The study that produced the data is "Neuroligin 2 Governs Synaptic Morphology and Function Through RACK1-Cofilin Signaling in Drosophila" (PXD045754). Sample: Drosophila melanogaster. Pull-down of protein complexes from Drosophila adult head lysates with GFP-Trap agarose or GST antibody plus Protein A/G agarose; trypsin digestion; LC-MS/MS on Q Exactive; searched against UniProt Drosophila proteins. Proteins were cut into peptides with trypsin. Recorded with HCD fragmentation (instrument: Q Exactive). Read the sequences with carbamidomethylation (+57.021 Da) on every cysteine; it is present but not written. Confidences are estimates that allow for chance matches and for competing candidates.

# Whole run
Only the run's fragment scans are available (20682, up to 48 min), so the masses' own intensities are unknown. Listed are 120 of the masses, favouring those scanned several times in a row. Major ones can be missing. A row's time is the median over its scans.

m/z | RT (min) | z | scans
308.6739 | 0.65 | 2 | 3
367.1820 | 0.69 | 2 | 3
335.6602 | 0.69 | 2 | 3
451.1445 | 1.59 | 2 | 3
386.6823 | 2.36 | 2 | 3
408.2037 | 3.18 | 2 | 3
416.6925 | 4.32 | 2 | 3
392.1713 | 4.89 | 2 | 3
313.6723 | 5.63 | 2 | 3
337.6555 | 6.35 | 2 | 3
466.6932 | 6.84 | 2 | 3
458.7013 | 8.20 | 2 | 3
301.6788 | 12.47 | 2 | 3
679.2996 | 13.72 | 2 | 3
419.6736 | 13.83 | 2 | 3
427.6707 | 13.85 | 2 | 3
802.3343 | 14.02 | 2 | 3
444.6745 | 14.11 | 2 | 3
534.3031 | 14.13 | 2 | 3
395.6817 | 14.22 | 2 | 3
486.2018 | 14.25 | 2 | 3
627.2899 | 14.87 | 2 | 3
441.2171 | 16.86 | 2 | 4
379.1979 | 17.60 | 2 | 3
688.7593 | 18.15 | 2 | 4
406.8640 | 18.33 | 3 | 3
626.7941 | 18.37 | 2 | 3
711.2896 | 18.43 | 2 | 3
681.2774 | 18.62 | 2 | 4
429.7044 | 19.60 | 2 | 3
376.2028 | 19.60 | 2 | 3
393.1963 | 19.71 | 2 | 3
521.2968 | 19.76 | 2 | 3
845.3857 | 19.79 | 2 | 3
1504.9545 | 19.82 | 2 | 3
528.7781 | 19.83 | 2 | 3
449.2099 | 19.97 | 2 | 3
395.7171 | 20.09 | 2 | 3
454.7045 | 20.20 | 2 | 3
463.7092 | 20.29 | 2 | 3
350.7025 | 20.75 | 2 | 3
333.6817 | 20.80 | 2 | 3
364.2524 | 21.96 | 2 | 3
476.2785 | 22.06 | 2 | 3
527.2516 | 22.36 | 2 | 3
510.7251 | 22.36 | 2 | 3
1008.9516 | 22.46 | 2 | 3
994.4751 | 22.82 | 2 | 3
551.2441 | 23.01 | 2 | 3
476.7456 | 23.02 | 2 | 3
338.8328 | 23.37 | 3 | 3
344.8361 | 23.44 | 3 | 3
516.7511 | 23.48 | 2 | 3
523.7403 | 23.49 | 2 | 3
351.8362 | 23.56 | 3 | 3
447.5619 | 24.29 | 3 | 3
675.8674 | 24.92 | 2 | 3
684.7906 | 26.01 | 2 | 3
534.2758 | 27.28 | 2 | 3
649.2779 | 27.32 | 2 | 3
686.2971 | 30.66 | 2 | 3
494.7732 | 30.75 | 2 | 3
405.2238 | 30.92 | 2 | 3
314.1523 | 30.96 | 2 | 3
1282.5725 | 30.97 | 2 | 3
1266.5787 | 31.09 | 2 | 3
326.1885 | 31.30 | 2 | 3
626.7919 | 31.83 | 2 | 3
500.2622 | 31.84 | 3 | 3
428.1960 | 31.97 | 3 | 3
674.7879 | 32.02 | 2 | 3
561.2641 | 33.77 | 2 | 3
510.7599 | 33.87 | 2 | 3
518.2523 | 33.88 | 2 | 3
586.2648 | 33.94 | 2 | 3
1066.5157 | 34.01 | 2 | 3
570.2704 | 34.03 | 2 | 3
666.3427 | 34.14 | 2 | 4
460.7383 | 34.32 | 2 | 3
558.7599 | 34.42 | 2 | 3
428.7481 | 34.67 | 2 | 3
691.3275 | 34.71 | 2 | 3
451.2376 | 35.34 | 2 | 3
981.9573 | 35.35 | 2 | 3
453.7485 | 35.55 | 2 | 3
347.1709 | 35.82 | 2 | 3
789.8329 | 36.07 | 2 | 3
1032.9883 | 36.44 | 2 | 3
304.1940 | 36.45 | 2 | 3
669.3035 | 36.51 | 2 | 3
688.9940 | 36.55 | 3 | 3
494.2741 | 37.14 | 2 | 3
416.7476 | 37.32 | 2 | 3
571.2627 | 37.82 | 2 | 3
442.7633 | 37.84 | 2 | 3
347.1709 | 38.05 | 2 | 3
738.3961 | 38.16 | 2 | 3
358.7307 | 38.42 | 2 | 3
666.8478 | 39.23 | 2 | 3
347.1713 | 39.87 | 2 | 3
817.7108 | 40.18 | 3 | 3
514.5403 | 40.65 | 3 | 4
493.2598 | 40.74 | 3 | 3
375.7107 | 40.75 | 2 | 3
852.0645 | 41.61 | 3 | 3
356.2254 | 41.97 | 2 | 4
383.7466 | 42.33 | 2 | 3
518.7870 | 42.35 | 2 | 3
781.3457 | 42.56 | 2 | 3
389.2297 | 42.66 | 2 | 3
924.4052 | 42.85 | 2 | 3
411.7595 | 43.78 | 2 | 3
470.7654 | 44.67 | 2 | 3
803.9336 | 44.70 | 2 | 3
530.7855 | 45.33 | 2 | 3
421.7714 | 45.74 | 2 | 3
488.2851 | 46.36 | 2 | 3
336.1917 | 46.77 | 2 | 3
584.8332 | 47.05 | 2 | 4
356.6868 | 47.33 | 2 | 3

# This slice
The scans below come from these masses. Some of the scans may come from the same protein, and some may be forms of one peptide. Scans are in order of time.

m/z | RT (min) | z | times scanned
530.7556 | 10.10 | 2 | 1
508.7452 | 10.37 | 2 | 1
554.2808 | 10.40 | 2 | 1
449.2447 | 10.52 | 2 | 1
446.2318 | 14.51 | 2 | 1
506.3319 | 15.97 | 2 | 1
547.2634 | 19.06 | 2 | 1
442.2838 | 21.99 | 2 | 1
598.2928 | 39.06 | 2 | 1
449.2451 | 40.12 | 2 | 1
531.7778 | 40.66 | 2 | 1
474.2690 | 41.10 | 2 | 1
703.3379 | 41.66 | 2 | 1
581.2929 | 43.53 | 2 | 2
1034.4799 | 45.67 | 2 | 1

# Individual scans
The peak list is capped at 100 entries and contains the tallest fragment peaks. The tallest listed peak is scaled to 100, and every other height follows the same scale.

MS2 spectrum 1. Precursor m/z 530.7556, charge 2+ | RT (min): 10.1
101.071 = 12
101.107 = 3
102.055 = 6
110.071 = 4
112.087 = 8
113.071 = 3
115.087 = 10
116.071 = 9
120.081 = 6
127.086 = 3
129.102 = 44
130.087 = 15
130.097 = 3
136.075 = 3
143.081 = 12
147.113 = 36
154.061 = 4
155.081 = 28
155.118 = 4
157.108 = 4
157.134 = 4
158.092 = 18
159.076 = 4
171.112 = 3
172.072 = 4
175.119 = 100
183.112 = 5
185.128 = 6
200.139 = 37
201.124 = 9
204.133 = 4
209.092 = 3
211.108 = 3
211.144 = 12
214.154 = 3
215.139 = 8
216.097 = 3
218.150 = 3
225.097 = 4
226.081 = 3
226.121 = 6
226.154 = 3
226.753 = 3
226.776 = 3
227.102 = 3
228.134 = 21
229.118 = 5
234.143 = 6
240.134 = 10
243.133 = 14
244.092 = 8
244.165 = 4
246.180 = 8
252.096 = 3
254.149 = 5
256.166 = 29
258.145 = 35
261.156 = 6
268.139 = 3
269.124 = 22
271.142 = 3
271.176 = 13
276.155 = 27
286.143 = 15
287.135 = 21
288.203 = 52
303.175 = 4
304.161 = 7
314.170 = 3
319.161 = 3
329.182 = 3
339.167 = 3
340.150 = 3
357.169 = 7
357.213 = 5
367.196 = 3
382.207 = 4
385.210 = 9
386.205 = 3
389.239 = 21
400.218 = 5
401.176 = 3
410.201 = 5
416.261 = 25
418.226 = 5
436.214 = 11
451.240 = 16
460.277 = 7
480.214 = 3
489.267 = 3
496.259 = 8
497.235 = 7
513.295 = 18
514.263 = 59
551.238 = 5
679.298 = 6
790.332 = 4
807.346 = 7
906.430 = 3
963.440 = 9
Assignments:
imm(Q) 101.07
imm(R-17) 112.09
a2 127.09
b2 155.08
y1-18 157.11
y1-17 158.09
y1 175.12
a3 226.15
b3 254.15
y6^2 340.15
b4 382.21
y4 436.21
y5 551.24
y6 679.30
y7-17 790.33
y7 807.35
y8 906.43
y9 963.44
Top hit: PGVQQDSSSR (confidence 0.99)
From: Jabba, isoform C (Jabba, B7YZK5)

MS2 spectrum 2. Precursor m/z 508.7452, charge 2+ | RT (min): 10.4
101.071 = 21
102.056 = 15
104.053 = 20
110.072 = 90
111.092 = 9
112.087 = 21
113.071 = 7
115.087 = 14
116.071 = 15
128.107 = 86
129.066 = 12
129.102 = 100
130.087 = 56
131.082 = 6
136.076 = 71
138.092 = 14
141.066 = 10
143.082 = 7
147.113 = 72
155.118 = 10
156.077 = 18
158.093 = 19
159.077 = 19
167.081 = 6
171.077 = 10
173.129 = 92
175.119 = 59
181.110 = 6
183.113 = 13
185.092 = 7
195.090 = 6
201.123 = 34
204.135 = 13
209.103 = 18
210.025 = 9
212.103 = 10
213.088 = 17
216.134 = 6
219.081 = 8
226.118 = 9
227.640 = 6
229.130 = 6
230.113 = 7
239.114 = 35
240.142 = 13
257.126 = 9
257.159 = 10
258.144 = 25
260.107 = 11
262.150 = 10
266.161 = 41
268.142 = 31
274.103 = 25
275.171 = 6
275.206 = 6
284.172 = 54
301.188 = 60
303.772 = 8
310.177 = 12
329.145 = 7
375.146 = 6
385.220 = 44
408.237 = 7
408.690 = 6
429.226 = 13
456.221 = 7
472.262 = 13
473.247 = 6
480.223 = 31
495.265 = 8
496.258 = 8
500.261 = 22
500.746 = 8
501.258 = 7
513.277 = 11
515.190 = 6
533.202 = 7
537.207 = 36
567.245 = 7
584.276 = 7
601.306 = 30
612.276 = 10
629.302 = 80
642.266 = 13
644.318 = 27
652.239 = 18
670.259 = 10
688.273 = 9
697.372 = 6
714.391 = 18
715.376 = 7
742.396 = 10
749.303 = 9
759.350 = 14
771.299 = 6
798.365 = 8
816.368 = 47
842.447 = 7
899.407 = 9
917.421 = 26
Assignments:
imm(Q) 101.07
imm(M) 104.05
imm(H) 110.07
y1-18 129.10
y1-17 130.09
y1 147.11
a2 173.13
b2-18 183.11
b2 201.12
b3 258.14
y2-18 266.16
internal-TGD 274.10
y2 284.17
y3 385.22
y7^2 408.69
y4-18 495.27
y4 513.28
y5 644.32
y6 759.35
y7-18 798.37
y7 816.37
y8-18 899.41
y8 917.42
Top hit: VTGDMQTHK (confidence 0.99)
From: Adenylyl cyclase-associated protein (capt, Q9VPX6)

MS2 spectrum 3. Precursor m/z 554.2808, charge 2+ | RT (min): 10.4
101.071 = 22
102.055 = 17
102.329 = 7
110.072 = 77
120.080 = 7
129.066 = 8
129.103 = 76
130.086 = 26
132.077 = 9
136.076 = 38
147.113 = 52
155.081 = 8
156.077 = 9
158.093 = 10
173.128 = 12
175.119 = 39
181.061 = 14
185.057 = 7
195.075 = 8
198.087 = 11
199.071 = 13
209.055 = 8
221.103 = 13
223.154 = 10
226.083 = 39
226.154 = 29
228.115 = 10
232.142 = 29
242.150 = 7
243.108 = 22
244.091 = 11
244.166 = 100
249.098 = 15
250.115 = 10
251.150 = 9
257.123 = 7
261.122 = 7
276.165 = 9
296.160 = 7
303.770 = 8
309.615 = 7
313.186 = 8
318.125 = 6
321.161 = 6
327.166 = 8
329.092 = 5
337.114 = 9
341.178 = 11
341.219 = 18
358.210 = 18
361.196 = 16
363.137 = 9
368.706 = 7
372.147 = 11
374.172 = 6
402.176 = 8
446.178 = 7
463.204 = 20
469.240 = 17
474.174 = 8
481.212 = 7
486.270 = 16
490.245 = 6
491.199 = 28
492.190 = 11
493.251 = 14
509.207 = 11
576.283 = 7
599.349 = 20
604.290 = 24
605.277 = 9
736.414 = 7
Assignments:
imm(Q) 101.07
a1 102.06
imm(H) 110.07
y1-18 129.10
y1-17 130.09
y1 147.11
internal-HI-28 223.15
b2-18 226.08
y2-18 226.15
internal-IQ 242.15
internal-NQ 243.11
b2 244.09
y2 244.17
internal-HI 251.15
y3-17 341.18
y3 358.21
y6^2 368.71
b3 372.15
y4-17 469.24
a4 481.21
y4 486.27
b4-18 491.20
b4-17 492.19
internal-NQHI 493.25
b4 509.21
y5 599.35
b5-18 604.29
b5-17 605.28
y6 736.41
Top hit: ENQHIQNPK (confidence 0.99)
From: Glycerol-3-phosphate acyltransferase 4, isoform D (Gpat4, A0A0B4LGJ9)

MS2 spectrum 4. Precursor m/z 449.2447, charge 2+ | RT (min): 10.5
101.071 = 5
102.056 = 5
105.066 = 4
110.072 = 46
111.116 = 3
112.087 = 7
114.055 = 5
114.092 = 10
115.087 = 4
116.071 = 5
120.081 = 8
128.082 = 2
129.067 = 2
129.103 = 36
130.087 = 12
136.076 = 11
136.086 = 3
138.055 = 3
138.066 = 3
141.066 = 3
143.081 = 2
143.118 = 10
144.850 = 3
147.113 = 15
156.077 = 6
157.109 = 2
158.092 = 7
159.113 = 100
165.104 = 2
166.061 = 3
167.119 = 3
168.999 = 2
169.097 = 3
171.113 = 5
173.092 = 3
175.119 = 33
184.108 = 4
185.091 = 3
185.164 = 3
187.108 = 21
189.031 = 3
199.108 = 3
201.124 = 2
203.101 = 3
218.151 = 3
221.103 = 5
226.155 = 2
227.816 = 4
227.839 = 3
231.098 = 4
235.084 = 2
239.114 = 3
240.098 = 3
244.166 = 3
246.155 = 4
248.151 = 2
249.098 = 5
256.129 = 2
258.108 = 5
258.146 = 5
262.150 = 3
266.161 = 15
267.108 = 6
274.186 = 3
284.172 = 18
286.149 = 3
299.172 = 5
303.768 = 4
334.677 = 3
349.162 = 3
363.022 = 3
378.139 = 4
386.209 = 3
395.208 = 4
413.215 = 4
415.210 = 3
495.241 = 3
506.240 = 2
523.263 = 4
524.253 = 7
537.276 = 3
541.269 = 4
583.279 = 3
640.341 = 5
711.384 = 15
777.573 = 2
Assignments:
imm(Q) 101.07
imm(E) 102.06
imm(H) 110.07
y1-18 129.10
y1-17 130.09
internal-VA-28 143.12
y1 147.11
a2 159.11
b2-18 169.10
internal-VA 171.11
b2 187.11
internal-EH-28 239.11
internal-QE-18 240.10
internal-EH-18 249.10
internal-QE 258.11
b3 258.15
y2-18 266.16
internal-EH 267.11
y2 284.17
internal-AVQ 299.17
y3-18 395.21
y3 413.22
y4-18 523.26
y4-17 524.25
y4 541.27
y5 640.34
y6 711.38
Top hit: SVAVQEHK (confidence 0.99)
From: Protein unc-13 homolog 4B (stac, Q9VBY8)

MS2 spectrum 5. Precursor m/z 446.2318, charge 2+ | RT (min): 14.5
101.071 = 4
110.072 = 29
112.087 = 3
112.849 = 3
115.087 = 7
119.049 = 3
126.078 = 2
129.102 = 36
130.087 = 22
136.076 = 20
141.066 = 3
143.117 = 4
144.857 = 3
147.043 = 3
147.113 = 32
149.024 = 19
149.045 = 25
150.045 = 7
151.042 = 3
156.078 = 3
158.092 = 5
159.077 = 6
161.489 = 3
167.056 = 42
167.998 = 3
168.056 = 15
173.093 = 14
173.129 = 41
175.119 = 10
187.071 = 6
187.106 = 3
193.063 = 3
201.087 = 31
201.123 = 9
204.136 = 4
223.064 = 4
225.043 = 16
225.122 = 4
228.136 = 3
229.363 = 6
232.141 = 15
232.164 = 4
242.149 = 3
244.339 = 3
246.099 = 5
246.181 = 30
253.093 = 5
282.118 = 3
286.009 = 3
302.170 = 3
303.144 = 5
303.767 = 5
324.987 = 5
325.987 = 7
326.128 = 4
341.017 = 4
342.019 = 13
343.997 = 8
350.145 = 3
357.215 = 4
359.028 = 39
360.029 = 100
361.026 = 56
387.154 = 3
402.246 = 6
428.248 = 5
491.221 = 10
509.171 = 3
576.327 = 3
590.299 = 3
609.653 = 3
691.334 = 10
Assignments:
imm(R-17) 112.09
y1-17 158.09
a2 173.13
y1 175.12
b2 201.12
y2 232.14
b3 302.17
y5 491.22
y6 590.30
y7 691.33
Top hit: TVTVGSDGR (confidence 0.90)
From: Alpha-amylase B (Amy-d, P81641) (or a close relative)

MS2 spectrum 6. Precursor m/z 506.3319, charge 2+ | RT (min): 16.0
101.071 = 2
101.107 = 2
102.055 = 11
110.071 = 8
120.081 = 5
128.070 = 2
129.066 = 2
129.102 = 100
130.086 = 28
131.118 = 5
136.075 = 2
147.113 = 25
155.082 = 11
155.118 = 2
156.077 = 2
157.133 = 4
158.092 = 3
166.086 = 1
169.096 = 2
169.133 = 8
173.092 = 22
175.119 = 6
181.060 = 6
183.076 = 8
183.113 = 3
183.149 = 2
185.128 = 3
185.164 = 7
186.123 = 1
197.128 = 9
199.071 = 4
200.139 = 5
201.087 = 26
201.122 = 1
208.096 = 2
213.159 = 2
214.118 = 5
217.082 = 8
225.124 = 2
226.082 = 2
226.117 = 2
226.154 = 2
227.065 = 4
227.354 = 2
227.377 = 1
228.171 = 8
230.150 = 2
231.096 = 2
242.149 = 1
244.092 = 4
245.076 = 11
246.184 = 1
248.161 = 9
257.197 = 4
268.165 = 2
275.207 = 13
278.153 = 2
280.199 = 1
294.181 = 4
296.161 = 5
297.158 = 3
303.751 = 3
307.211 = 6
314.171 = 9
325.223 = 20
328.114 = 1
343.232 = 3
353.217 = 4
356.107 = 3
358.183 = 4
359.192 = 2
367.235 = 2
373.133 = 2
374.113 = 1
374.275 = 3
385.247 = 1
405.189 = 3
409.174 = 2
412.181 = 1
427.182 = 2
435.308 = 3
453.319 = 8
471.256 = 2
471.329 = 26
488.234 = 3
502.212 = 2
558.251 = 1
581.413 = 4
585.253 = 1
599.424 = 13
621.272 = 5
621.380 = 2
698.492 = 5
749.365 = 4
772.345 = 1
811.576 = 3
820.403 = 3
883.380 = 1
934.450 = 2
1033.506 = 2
Assignments:
imm(K) 101.11
a1 102.06
y1-18 129.10
y1-17 130.09
y1 147.11
a2 173.09
b2-18 183.08
b2 201.09
y2-18 257.20
y2 275.21
b3-18 296.16
b3 314.17
internal-VKP 325.22
y3 374.28
y4-18 453.32
y4 471.33
y5 599.42
y6 698.49
y7 811.58
Top hit: EALVKPVKK (confidence 0.99)
From: Large ribosomal subunit protein eL34 (RpL34a, Q8SYG0)

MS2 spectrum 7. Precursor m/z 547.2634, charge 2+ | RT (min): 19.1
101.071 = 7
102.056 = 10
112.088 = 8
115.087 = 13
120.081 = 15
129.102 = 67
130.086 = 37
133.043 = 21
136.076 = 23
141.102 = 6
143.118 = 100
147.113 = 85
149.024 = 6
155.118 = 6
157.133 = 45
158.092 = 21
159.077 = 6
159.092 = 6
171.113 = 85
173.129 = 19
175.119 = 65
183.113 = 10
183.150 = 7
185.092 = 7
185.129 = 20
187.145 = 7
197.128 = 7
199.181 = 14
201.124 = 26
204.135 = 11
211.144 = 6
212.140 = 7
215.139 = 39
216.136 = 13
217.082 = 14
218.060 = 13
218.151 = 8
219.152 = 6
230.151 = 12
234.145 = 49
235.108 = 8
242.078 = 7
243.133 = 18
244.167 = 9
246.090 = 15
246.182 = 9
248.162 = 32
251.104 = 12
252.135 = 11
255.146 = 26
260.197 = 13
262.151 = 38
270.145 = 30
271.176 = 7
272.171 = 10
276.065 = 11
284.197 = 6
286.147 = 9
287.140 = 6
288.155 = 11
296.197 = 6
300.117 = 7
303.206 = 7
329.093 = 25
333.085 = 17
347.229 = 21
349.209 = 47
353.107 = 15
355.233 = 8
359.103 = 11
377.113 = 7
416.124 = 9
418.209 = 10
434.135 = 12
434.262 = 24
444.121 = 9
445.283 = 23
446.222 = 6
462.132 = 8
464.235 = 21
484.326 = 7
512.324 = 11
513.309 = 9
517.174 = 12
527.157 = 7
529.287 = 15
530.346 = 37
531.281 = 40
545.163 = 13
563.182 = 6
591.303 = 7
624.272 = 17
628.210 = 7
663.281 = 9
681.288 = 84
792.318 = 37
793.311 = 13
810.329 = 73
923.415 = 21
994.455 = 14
Assignments:
imm(E) 102.06
y1-18 129.10
y1-17 130.09
imm(C(cam)) 133.04
a2 143.12
y1 147.11
b2 171.11
y2-18 230.15
y2 248.16
b3 284.20
internal-GCD 333.09
y3 349.21
internal-CDT-18 359.10
internal-CDT 377.11
internal-GCDT 434.14
y4-18 446.22
internal-EGCD 462.13
y4 464.24
y5 624.27
y6-18 663.28
y6 681.29
y7-18 792.32
y7-17 793.31
y7 810.33
y8 923.42
y9 994.46
Top hit: VAIEGCDTTK (confidence 0.99)
From: NPC intracellular cholesterol transporter 2 homolog a (Npc2a, Q9VQ62)

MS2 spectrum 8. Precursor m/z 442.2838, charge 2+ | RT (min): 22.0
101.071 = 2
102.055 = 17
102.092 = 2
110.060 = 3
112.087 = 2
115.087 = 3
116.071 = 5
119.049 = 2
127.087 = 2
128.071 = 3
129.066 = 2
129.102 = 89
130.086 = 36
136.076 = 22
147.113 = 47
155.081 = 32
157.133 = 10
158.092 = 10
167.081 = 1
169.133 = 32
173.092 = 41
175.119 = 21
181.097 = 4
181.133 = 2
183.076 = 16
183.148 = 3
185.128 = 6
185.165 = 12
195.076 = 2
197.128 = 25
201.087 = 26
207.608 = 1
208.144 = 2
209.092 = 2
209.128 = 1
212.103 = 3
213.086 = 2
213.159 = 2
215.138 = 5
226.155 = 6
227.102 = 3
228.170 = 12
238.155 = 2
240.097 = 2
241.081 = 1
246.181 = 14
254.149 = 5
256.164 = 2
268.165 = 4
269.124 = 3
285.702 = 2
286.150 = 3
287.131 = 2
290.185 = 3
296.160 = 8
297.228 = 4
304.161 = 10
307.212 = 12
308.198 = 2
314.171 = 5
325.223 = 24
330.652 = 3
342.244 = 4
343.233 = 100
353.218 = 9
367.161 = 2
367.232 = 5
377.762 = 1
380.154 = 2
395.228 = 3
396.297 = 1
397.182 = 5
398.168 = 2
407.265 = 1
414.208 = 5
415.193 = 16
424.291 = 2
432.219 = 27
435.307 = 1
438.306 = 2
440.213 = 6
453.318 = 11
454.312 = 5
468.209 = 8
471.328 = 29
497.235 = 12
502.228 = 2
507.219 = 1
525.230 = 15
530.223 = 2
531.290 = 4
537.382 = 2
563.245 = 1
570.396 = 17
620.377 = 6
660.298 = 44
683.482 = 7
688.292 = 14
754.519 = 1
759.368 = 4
Compared with scan 6, this peptide measures about 128.10 Da lighter. Shared peaks include that scan's b2, b3 and y1. Moved by the same mass: that scan's y3 to 246.18 (y2 here), y4 to 343.23 (y3 here), y5 to 471.33 (y4 here), y6 to 570.40 (y5 here), y7 to 683.48 (y6 here).
Assignments:
a1 102.06
y1-18 129.10
y1-17 130.09
y1 147.11
a2 173.09
b2-18 183.08
b2 201.09
y2-18 228.17
y2 246.18
y5^2 285.70
b3-18 296.16
b3 314.17
y3-18 325.22
y6^2 342.24
y3 343.23
y7^2 377.76
b4-18 395.23
internal-VKPV 424.29
internal-LVKP 438.31
y4-18 453.32
y4 471.33
y5 570.40
b6-18 620.38
y6 683.48
y7 754.52
Top hit: EALVKPVK (confidence 0.99)
From: Large ribosomal subunit protein eL34 (RpL34a, Q8SYG0)

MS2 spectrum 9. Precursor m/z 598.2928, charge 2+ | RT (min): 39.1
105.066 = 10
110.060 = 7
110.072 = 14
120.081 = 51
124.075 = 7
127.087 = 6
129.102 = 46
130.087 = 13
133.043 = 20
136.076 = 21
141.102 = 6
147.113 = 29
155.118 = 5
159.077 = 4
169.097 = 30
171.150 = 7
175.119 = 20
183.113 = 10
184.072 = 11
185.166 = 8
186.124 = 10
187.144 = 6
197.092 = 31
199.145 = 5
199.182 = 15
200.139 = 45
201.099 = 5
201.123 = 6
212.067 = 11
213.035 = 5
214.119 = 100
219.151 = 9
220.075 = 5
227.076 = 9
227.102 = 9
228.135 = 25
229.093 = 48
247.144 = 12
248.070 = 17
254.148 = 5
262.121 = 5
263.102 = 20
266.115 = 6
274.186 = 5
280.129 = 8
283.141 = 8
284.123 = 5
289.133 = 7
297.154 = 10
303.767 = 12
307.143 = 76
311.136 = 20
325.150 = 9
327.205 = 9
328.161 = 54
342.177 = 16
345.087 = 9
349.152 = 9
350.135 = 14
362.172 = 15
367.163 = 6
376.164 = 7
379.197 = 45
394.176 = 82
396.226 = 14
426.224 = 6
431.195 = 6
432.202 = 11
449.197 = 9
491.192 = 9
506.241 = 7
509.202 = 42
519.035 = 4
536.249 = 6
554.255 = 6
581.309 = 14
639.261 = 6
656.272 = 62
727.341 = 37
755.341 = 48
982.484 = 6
Assignments:
imm(F) 120.08
y1-18 129.10
y1-17 130.09
imm(C(cam)) 133.04
y1 147.11
a2 186.12
b2-17 197.09
internal-NI-28 200.14
internal-NN-28 201.10
b2 214.12
internal-VF-28 219.15
internal-SC-28 220.08
internal-NI 228.14
internal-NN 229.09
internal-VF 247.14
internal-SC 248.07
internal-FD 263.10
y2-18 289.13
y2 307.14
b3-17 311.14
internal-NIV 327.21
b3 328.16
internal-NNI 342.18
internal-FDS 350.14
internal-VFD 362.17
y3-18 376.16
y3 394.18
y4-18 491.19
y4 509.20
y5 656.27
y6 755.34
Top hit: VNNIVFDSCK (confidence 0.99)
From: Adenylyl cyclase-associated protein (capt, Q9VPX6)

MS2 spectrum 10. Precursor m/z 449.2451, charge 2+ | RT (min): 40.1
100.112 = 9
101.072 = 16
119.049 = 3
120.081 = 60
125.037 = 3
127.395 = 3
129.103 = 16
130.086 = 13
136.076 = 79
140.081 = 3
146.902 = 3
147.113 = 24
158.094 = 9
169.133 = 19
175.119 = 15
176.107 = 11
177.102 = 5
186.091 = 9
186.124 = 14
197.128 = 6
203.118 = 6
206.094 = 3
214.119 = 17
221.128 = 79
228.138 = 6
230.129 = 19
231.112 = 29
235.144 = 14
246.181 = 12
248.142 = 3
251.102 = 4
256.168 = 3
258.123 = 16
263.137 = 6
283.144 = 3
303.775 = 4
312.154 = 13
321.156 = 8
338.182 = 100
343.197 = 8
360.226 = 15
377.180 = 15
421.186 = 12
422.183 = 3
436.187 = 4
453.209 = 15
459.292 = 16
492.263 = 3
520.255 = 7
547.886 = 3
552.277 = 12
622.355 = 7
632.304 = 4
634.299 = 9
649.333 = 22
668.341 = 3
Assignments:
a1 101.07
imm(F) 120.08
y1-18 129.10
y1-17 130.09
imm(Y) 136.08
y1 147.11
y2 246.18
a2 248.14
b2-18 258.12
y3-17 343.20
y3 360.23
internal-YVN 377.18
b3-18 421.19
y4 459.29
b4-18 520.26
y5 622.36
b5-18 634.30
Top hit: QFYVNVK (confidence 0.90)
From: Eukaryotic initiation factor 4A (eIF4A, Q02748)

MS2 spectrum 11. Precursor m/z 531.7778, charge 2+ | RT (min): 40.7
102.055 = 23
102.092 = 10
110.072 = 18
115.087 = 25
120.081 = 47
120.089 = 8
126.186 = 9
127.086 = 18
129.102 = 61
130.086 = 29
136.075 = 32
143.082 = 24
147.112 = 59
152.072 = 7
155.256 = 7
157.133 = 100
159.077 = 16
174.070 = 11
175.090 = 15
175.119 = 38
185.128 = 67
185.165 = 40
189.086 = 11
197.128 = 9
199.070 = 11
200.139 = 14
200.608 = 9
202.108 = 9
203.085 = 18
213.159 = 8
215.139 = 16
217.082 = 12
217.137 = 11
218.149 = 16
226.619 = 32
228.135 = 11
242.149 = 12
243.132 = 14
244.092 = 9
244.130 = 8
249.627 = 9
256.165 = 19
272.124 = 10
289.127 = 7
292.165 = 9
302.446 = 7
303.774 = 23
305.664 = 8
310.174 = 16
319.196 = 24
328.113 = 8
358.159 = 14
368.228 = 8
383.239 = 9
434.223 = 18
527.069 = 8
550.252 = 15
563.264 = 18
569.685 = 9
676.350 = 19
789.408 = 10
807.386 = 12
Assignments:
imm(E) 102.06
y1-18 129.10
y1-17 130.09
y1 147.11
a2 157.13
b2 185.13
y2-18 200.14
y2 218.15
b3 256.17
y3 319.20
internal-IED 358.16
y4 434.22
y5 563.26
y6 676.35
y7 807.39
Top hit: ALAMIEDTAK (confidence 0.99)
From: Jabba, isoform C (Jabba, B7YZK5)

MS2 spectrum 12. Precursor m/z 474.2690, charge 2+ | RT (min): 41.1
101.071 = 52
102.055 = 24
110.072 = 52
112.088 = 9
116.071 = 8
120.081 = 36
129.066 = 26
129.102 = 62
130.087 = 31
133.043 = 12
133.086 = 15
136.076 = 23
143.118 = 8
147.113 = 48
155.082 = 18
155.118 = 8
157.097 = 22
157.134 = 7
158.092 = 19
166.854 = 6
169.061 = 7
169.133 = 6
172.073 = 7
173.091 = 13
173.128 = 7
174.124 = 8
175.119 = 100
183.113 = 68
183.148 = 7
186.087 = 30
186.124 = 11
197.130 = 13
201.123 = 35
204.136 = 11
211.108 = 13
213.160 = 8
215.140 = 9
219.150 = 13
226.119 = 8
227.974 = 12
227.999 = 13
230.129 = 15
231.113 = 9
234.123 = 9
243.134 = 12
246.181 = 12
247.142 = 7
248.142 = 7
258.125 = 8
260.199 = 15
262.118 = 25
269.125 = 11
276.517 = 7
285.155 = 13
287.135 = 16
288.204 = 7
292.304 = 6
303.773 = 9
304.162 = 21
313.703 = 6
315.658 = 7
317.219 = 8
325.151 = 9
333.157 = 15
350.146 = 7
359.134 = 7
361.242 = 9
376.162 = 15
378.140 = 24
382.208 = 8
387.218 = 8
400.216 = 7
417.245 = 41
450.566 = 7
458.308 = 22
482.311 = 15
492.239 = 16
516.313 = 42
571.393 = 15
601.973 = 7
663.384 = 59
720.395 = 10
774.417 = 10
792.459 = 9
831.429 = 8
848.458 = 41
Assignments:
imm(Q) 101.07
imm(E) 102.06
imm(R-17) 112.09
imm(F) 120.08
a2 129.10
b2 157.10
y1-17 158.09
y1 175.12
b3 285.16
y2-17 287.14
y2 304.16
internal-GQF 333.16
y6-18^2 387.22
y3-17 400.22
y3 417.25
y4 516.31
y5 663.38
y6-17 774.42
y7-17 831.43
y7 848.46
Top hit: VGQFVIER (confidence 0.99)
From: Jabba, isoform C (Jabba, B7YZK5)

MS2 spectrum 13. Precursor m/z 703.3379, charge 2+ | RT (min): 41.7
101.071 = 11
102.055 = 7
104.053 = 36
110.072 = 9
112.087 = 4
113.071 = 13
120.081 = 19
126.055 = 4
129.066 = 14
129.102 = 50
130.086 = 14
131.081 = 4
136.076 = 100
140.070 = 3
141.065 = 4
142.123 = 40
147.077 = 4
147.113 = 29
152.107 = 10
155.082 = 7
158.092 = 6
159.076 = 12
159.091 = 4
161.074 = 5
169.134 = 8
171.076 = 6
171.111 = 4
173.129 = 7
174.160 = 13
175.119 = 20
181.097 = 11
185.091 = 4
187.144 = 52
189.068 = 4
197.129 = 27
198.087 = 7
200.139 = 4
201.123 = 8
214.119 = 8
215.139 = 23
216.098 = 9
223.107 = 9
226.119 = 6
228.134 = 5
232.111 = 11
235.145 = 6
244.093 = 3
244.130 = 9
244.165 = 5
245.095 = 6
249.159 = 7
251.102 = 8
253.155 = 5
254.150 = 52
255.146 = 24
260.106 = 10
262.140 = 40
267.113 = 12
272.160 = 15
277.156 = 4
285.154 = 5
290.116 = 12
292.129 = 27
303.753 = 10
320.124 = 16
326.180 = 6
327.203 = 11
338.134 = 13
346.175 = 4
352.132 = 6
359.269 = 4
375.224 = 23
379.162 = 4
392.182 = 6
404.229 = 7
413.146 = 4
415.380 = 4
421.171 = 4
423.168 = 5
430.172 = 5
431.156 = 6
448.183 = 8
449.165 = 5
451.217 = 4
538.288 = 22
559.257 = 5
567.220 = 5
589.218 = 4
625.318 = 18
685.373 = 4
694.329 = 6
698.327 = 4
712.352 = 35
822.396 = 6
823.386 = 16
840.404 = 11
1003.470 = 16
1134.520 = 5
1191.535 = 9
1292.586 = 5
Assignments:
imm(Q) 101.07
imm(M) 104.05
y1-18 129.10
y1-17 130.09
internal-TG-28 131.08
imm(Y) 136.08
internal-TG-18 141.07
y1 147.11
internal-TG 159.08
internal-GM-28 161.07
a2 187.14
internal-GM 189.07
b2-18 197.13
internal-QS-18 198.09
b2 215.14
internal-QS 216.10
internal-SY-28 223.11
y2-18 244.13
a3 244.17
internal-YL-28 249.16
internal-SY 251.10
b3-18 254.15
y2 262.14
b3 272.16
internal-YL 277.16
internal-TGM 290.12
internal-YQ 292.13
internal-SSY-18 320.12
internal-SSY 338.13
internal-GMY 352.13
y3 375.22
internal-YQS 379.16
internal-YLD 392.18
internal-MYQ 423.17
internal-SSYL 451.22
y4 538.29
y5 625.32
b6 694.33
y6 712.35
y7-18 822.40
y7-17 823.39
y7 840.40
y8 1003.47
y9 1134.52
y10 1191.54
y11 1292.59
Top hit: ITGMYQSSYLDK (confidence 0.99)
From: glutamyl aminopeptidase (CG32473-RC, C7LAE2)

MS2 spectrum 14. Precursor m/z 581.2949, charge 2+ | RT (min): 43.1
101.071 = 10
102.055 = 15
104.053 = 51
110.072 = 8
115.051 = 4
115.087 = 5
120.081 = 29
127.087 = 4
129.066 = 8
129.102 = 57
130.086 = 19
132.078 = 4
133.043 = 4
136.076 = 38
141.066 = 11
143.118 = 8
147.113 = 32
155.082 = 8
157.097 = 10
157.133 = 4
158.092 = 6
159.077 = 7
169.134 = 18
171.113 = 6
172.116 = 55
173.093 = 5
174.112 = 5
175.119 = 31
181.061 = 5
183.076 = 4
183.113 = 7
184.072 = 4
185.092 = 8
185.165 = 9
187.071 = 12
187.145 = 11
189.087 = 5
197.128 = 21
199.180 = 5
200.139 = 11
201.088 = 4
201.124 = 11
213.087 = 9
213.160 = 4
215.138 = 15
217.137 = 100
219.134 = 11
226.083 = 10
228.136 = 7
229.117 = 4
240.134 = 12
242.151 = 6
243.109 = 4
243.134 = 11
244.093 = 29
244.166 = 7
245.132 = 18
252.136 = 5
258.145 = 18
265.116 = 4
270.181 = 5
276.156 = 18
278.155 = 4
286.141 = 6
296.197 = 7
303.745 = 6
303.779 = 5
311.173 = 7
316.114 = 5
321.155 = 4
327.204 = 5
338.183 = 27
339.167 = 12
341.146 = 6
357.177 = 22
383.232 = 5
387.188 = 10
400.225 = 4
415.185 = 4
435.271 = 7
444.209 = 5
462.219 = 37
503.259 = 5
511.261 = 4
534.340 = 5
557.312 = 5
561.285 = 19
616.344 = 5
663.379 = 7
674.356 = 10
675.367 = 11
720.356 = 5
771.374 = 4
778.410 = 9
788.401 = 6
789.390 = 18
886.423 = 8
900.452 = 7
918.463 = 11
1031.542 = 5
Assignments:
imm(E) 102.06
imm(M) 104.05
y1-18 129.10
y1-17 130.09
y1 147.11
a2 217.14
b2 245.13
y2-18 258.15
internal-LVG 270.18
y2 276.16
internal-VGE 286.14
internal-GEE 316.11
internal-NLV 327.20
internal-LEN-18 339.17
internal-LEN 357.18
y3-18 387.19
internal-VGEE 415.19
y4-18 444.21
y4 462.22
y5 561.29
y7-17 771.37
y7 788.40
b8 886.42
Top hit: MLENLVGEEK (confidence 0.99)
From: glutamyl aminopeptidase (CG32473-RC, C7LAE2)

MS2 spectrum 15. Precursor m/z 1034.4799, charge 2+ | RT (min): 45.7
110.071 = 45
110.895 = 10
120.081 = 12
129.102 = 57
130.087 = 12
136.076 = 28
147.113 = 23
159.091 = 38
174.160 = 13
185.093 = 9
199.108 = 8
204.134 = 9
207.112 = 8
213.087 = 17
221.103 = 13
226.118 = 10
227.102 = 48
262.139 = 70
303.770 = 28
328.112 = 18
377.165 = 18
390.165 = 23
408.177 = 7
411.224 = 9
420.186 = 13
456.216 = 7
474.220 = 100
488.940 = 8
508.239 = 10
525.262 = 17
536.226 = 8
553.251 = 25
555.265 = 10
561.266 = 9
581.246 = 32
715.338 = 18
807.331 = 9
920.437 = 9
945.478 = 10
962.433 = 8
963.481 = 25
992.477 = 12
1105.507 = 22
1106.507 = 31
Assignments: none made
Top hit: no peptide assigned

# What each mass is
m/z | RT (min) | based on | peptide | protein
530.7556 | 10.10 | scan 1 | PGVQQDSSSR | Jabba
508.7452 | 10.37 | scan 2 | VTGDMQTHK | capt
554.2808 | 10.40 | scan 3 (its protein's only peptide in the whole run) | ENQHIQNPK | Gpat4 (rests on one peptide)
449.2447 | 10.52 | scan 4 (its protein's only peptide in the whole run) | SVAVQEHK | stac (rests on one peptide)
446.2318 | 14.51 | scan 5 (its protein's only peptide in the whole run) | TVTVGSDGR | Amy-d (or a close relative) (rests on one peptide)
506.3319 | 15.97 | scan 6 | EALVKPVKK | RpL34a
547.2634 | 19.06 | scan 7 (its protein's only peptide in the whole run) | VAIEGCDTTK | Npc2a (rests on one peptide)
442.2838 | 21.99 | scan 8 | EALVKPVK | RpL34a
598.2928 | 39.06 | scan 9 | VNNIVFDSCK | capt
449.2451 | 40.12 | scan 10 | QFYVNVK | eIF4A
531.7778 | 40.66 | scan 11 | ALAMIEDTAK | Jabba
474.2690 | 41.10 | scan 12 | VGQFVIER | Jabba
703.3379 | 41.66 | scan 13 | ITGMYQSSYLDK | glutamyl aminopeptidase (C7LAE2)
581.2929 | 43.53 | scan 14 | MLENLVGEEK | glutamyl aminopeptidase (C7LAE2)
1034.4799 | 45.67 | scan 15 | unassigned | -

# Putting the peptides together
- Scans 1, 11 and 12: 3 peptides of Jabba, isoform C (Jabba, B7YZK5). These scans cover residues 50-57, 61-70 and 174-183 of its 560 residues.
- Scans 2 and 9: 2 peptides of Adenylyl cyclase-associated protein (capt, Q9VPX6). These scans cover residues 586-594 and 675-684 of its 783 residues.
- Scans 6 and 8: 2 peptides of Large ribosomal subunit protein eL34 (RpL34a, Q8SYG0). These scans cover residues 109-117 of its 162 residues.
- Scans 13 and 14: 2 peptides of glutamyl aminopeptidase (CG32473-RC, C7LAE2). These scans cover residues 251-262 and 543-552 of its 1025 residues.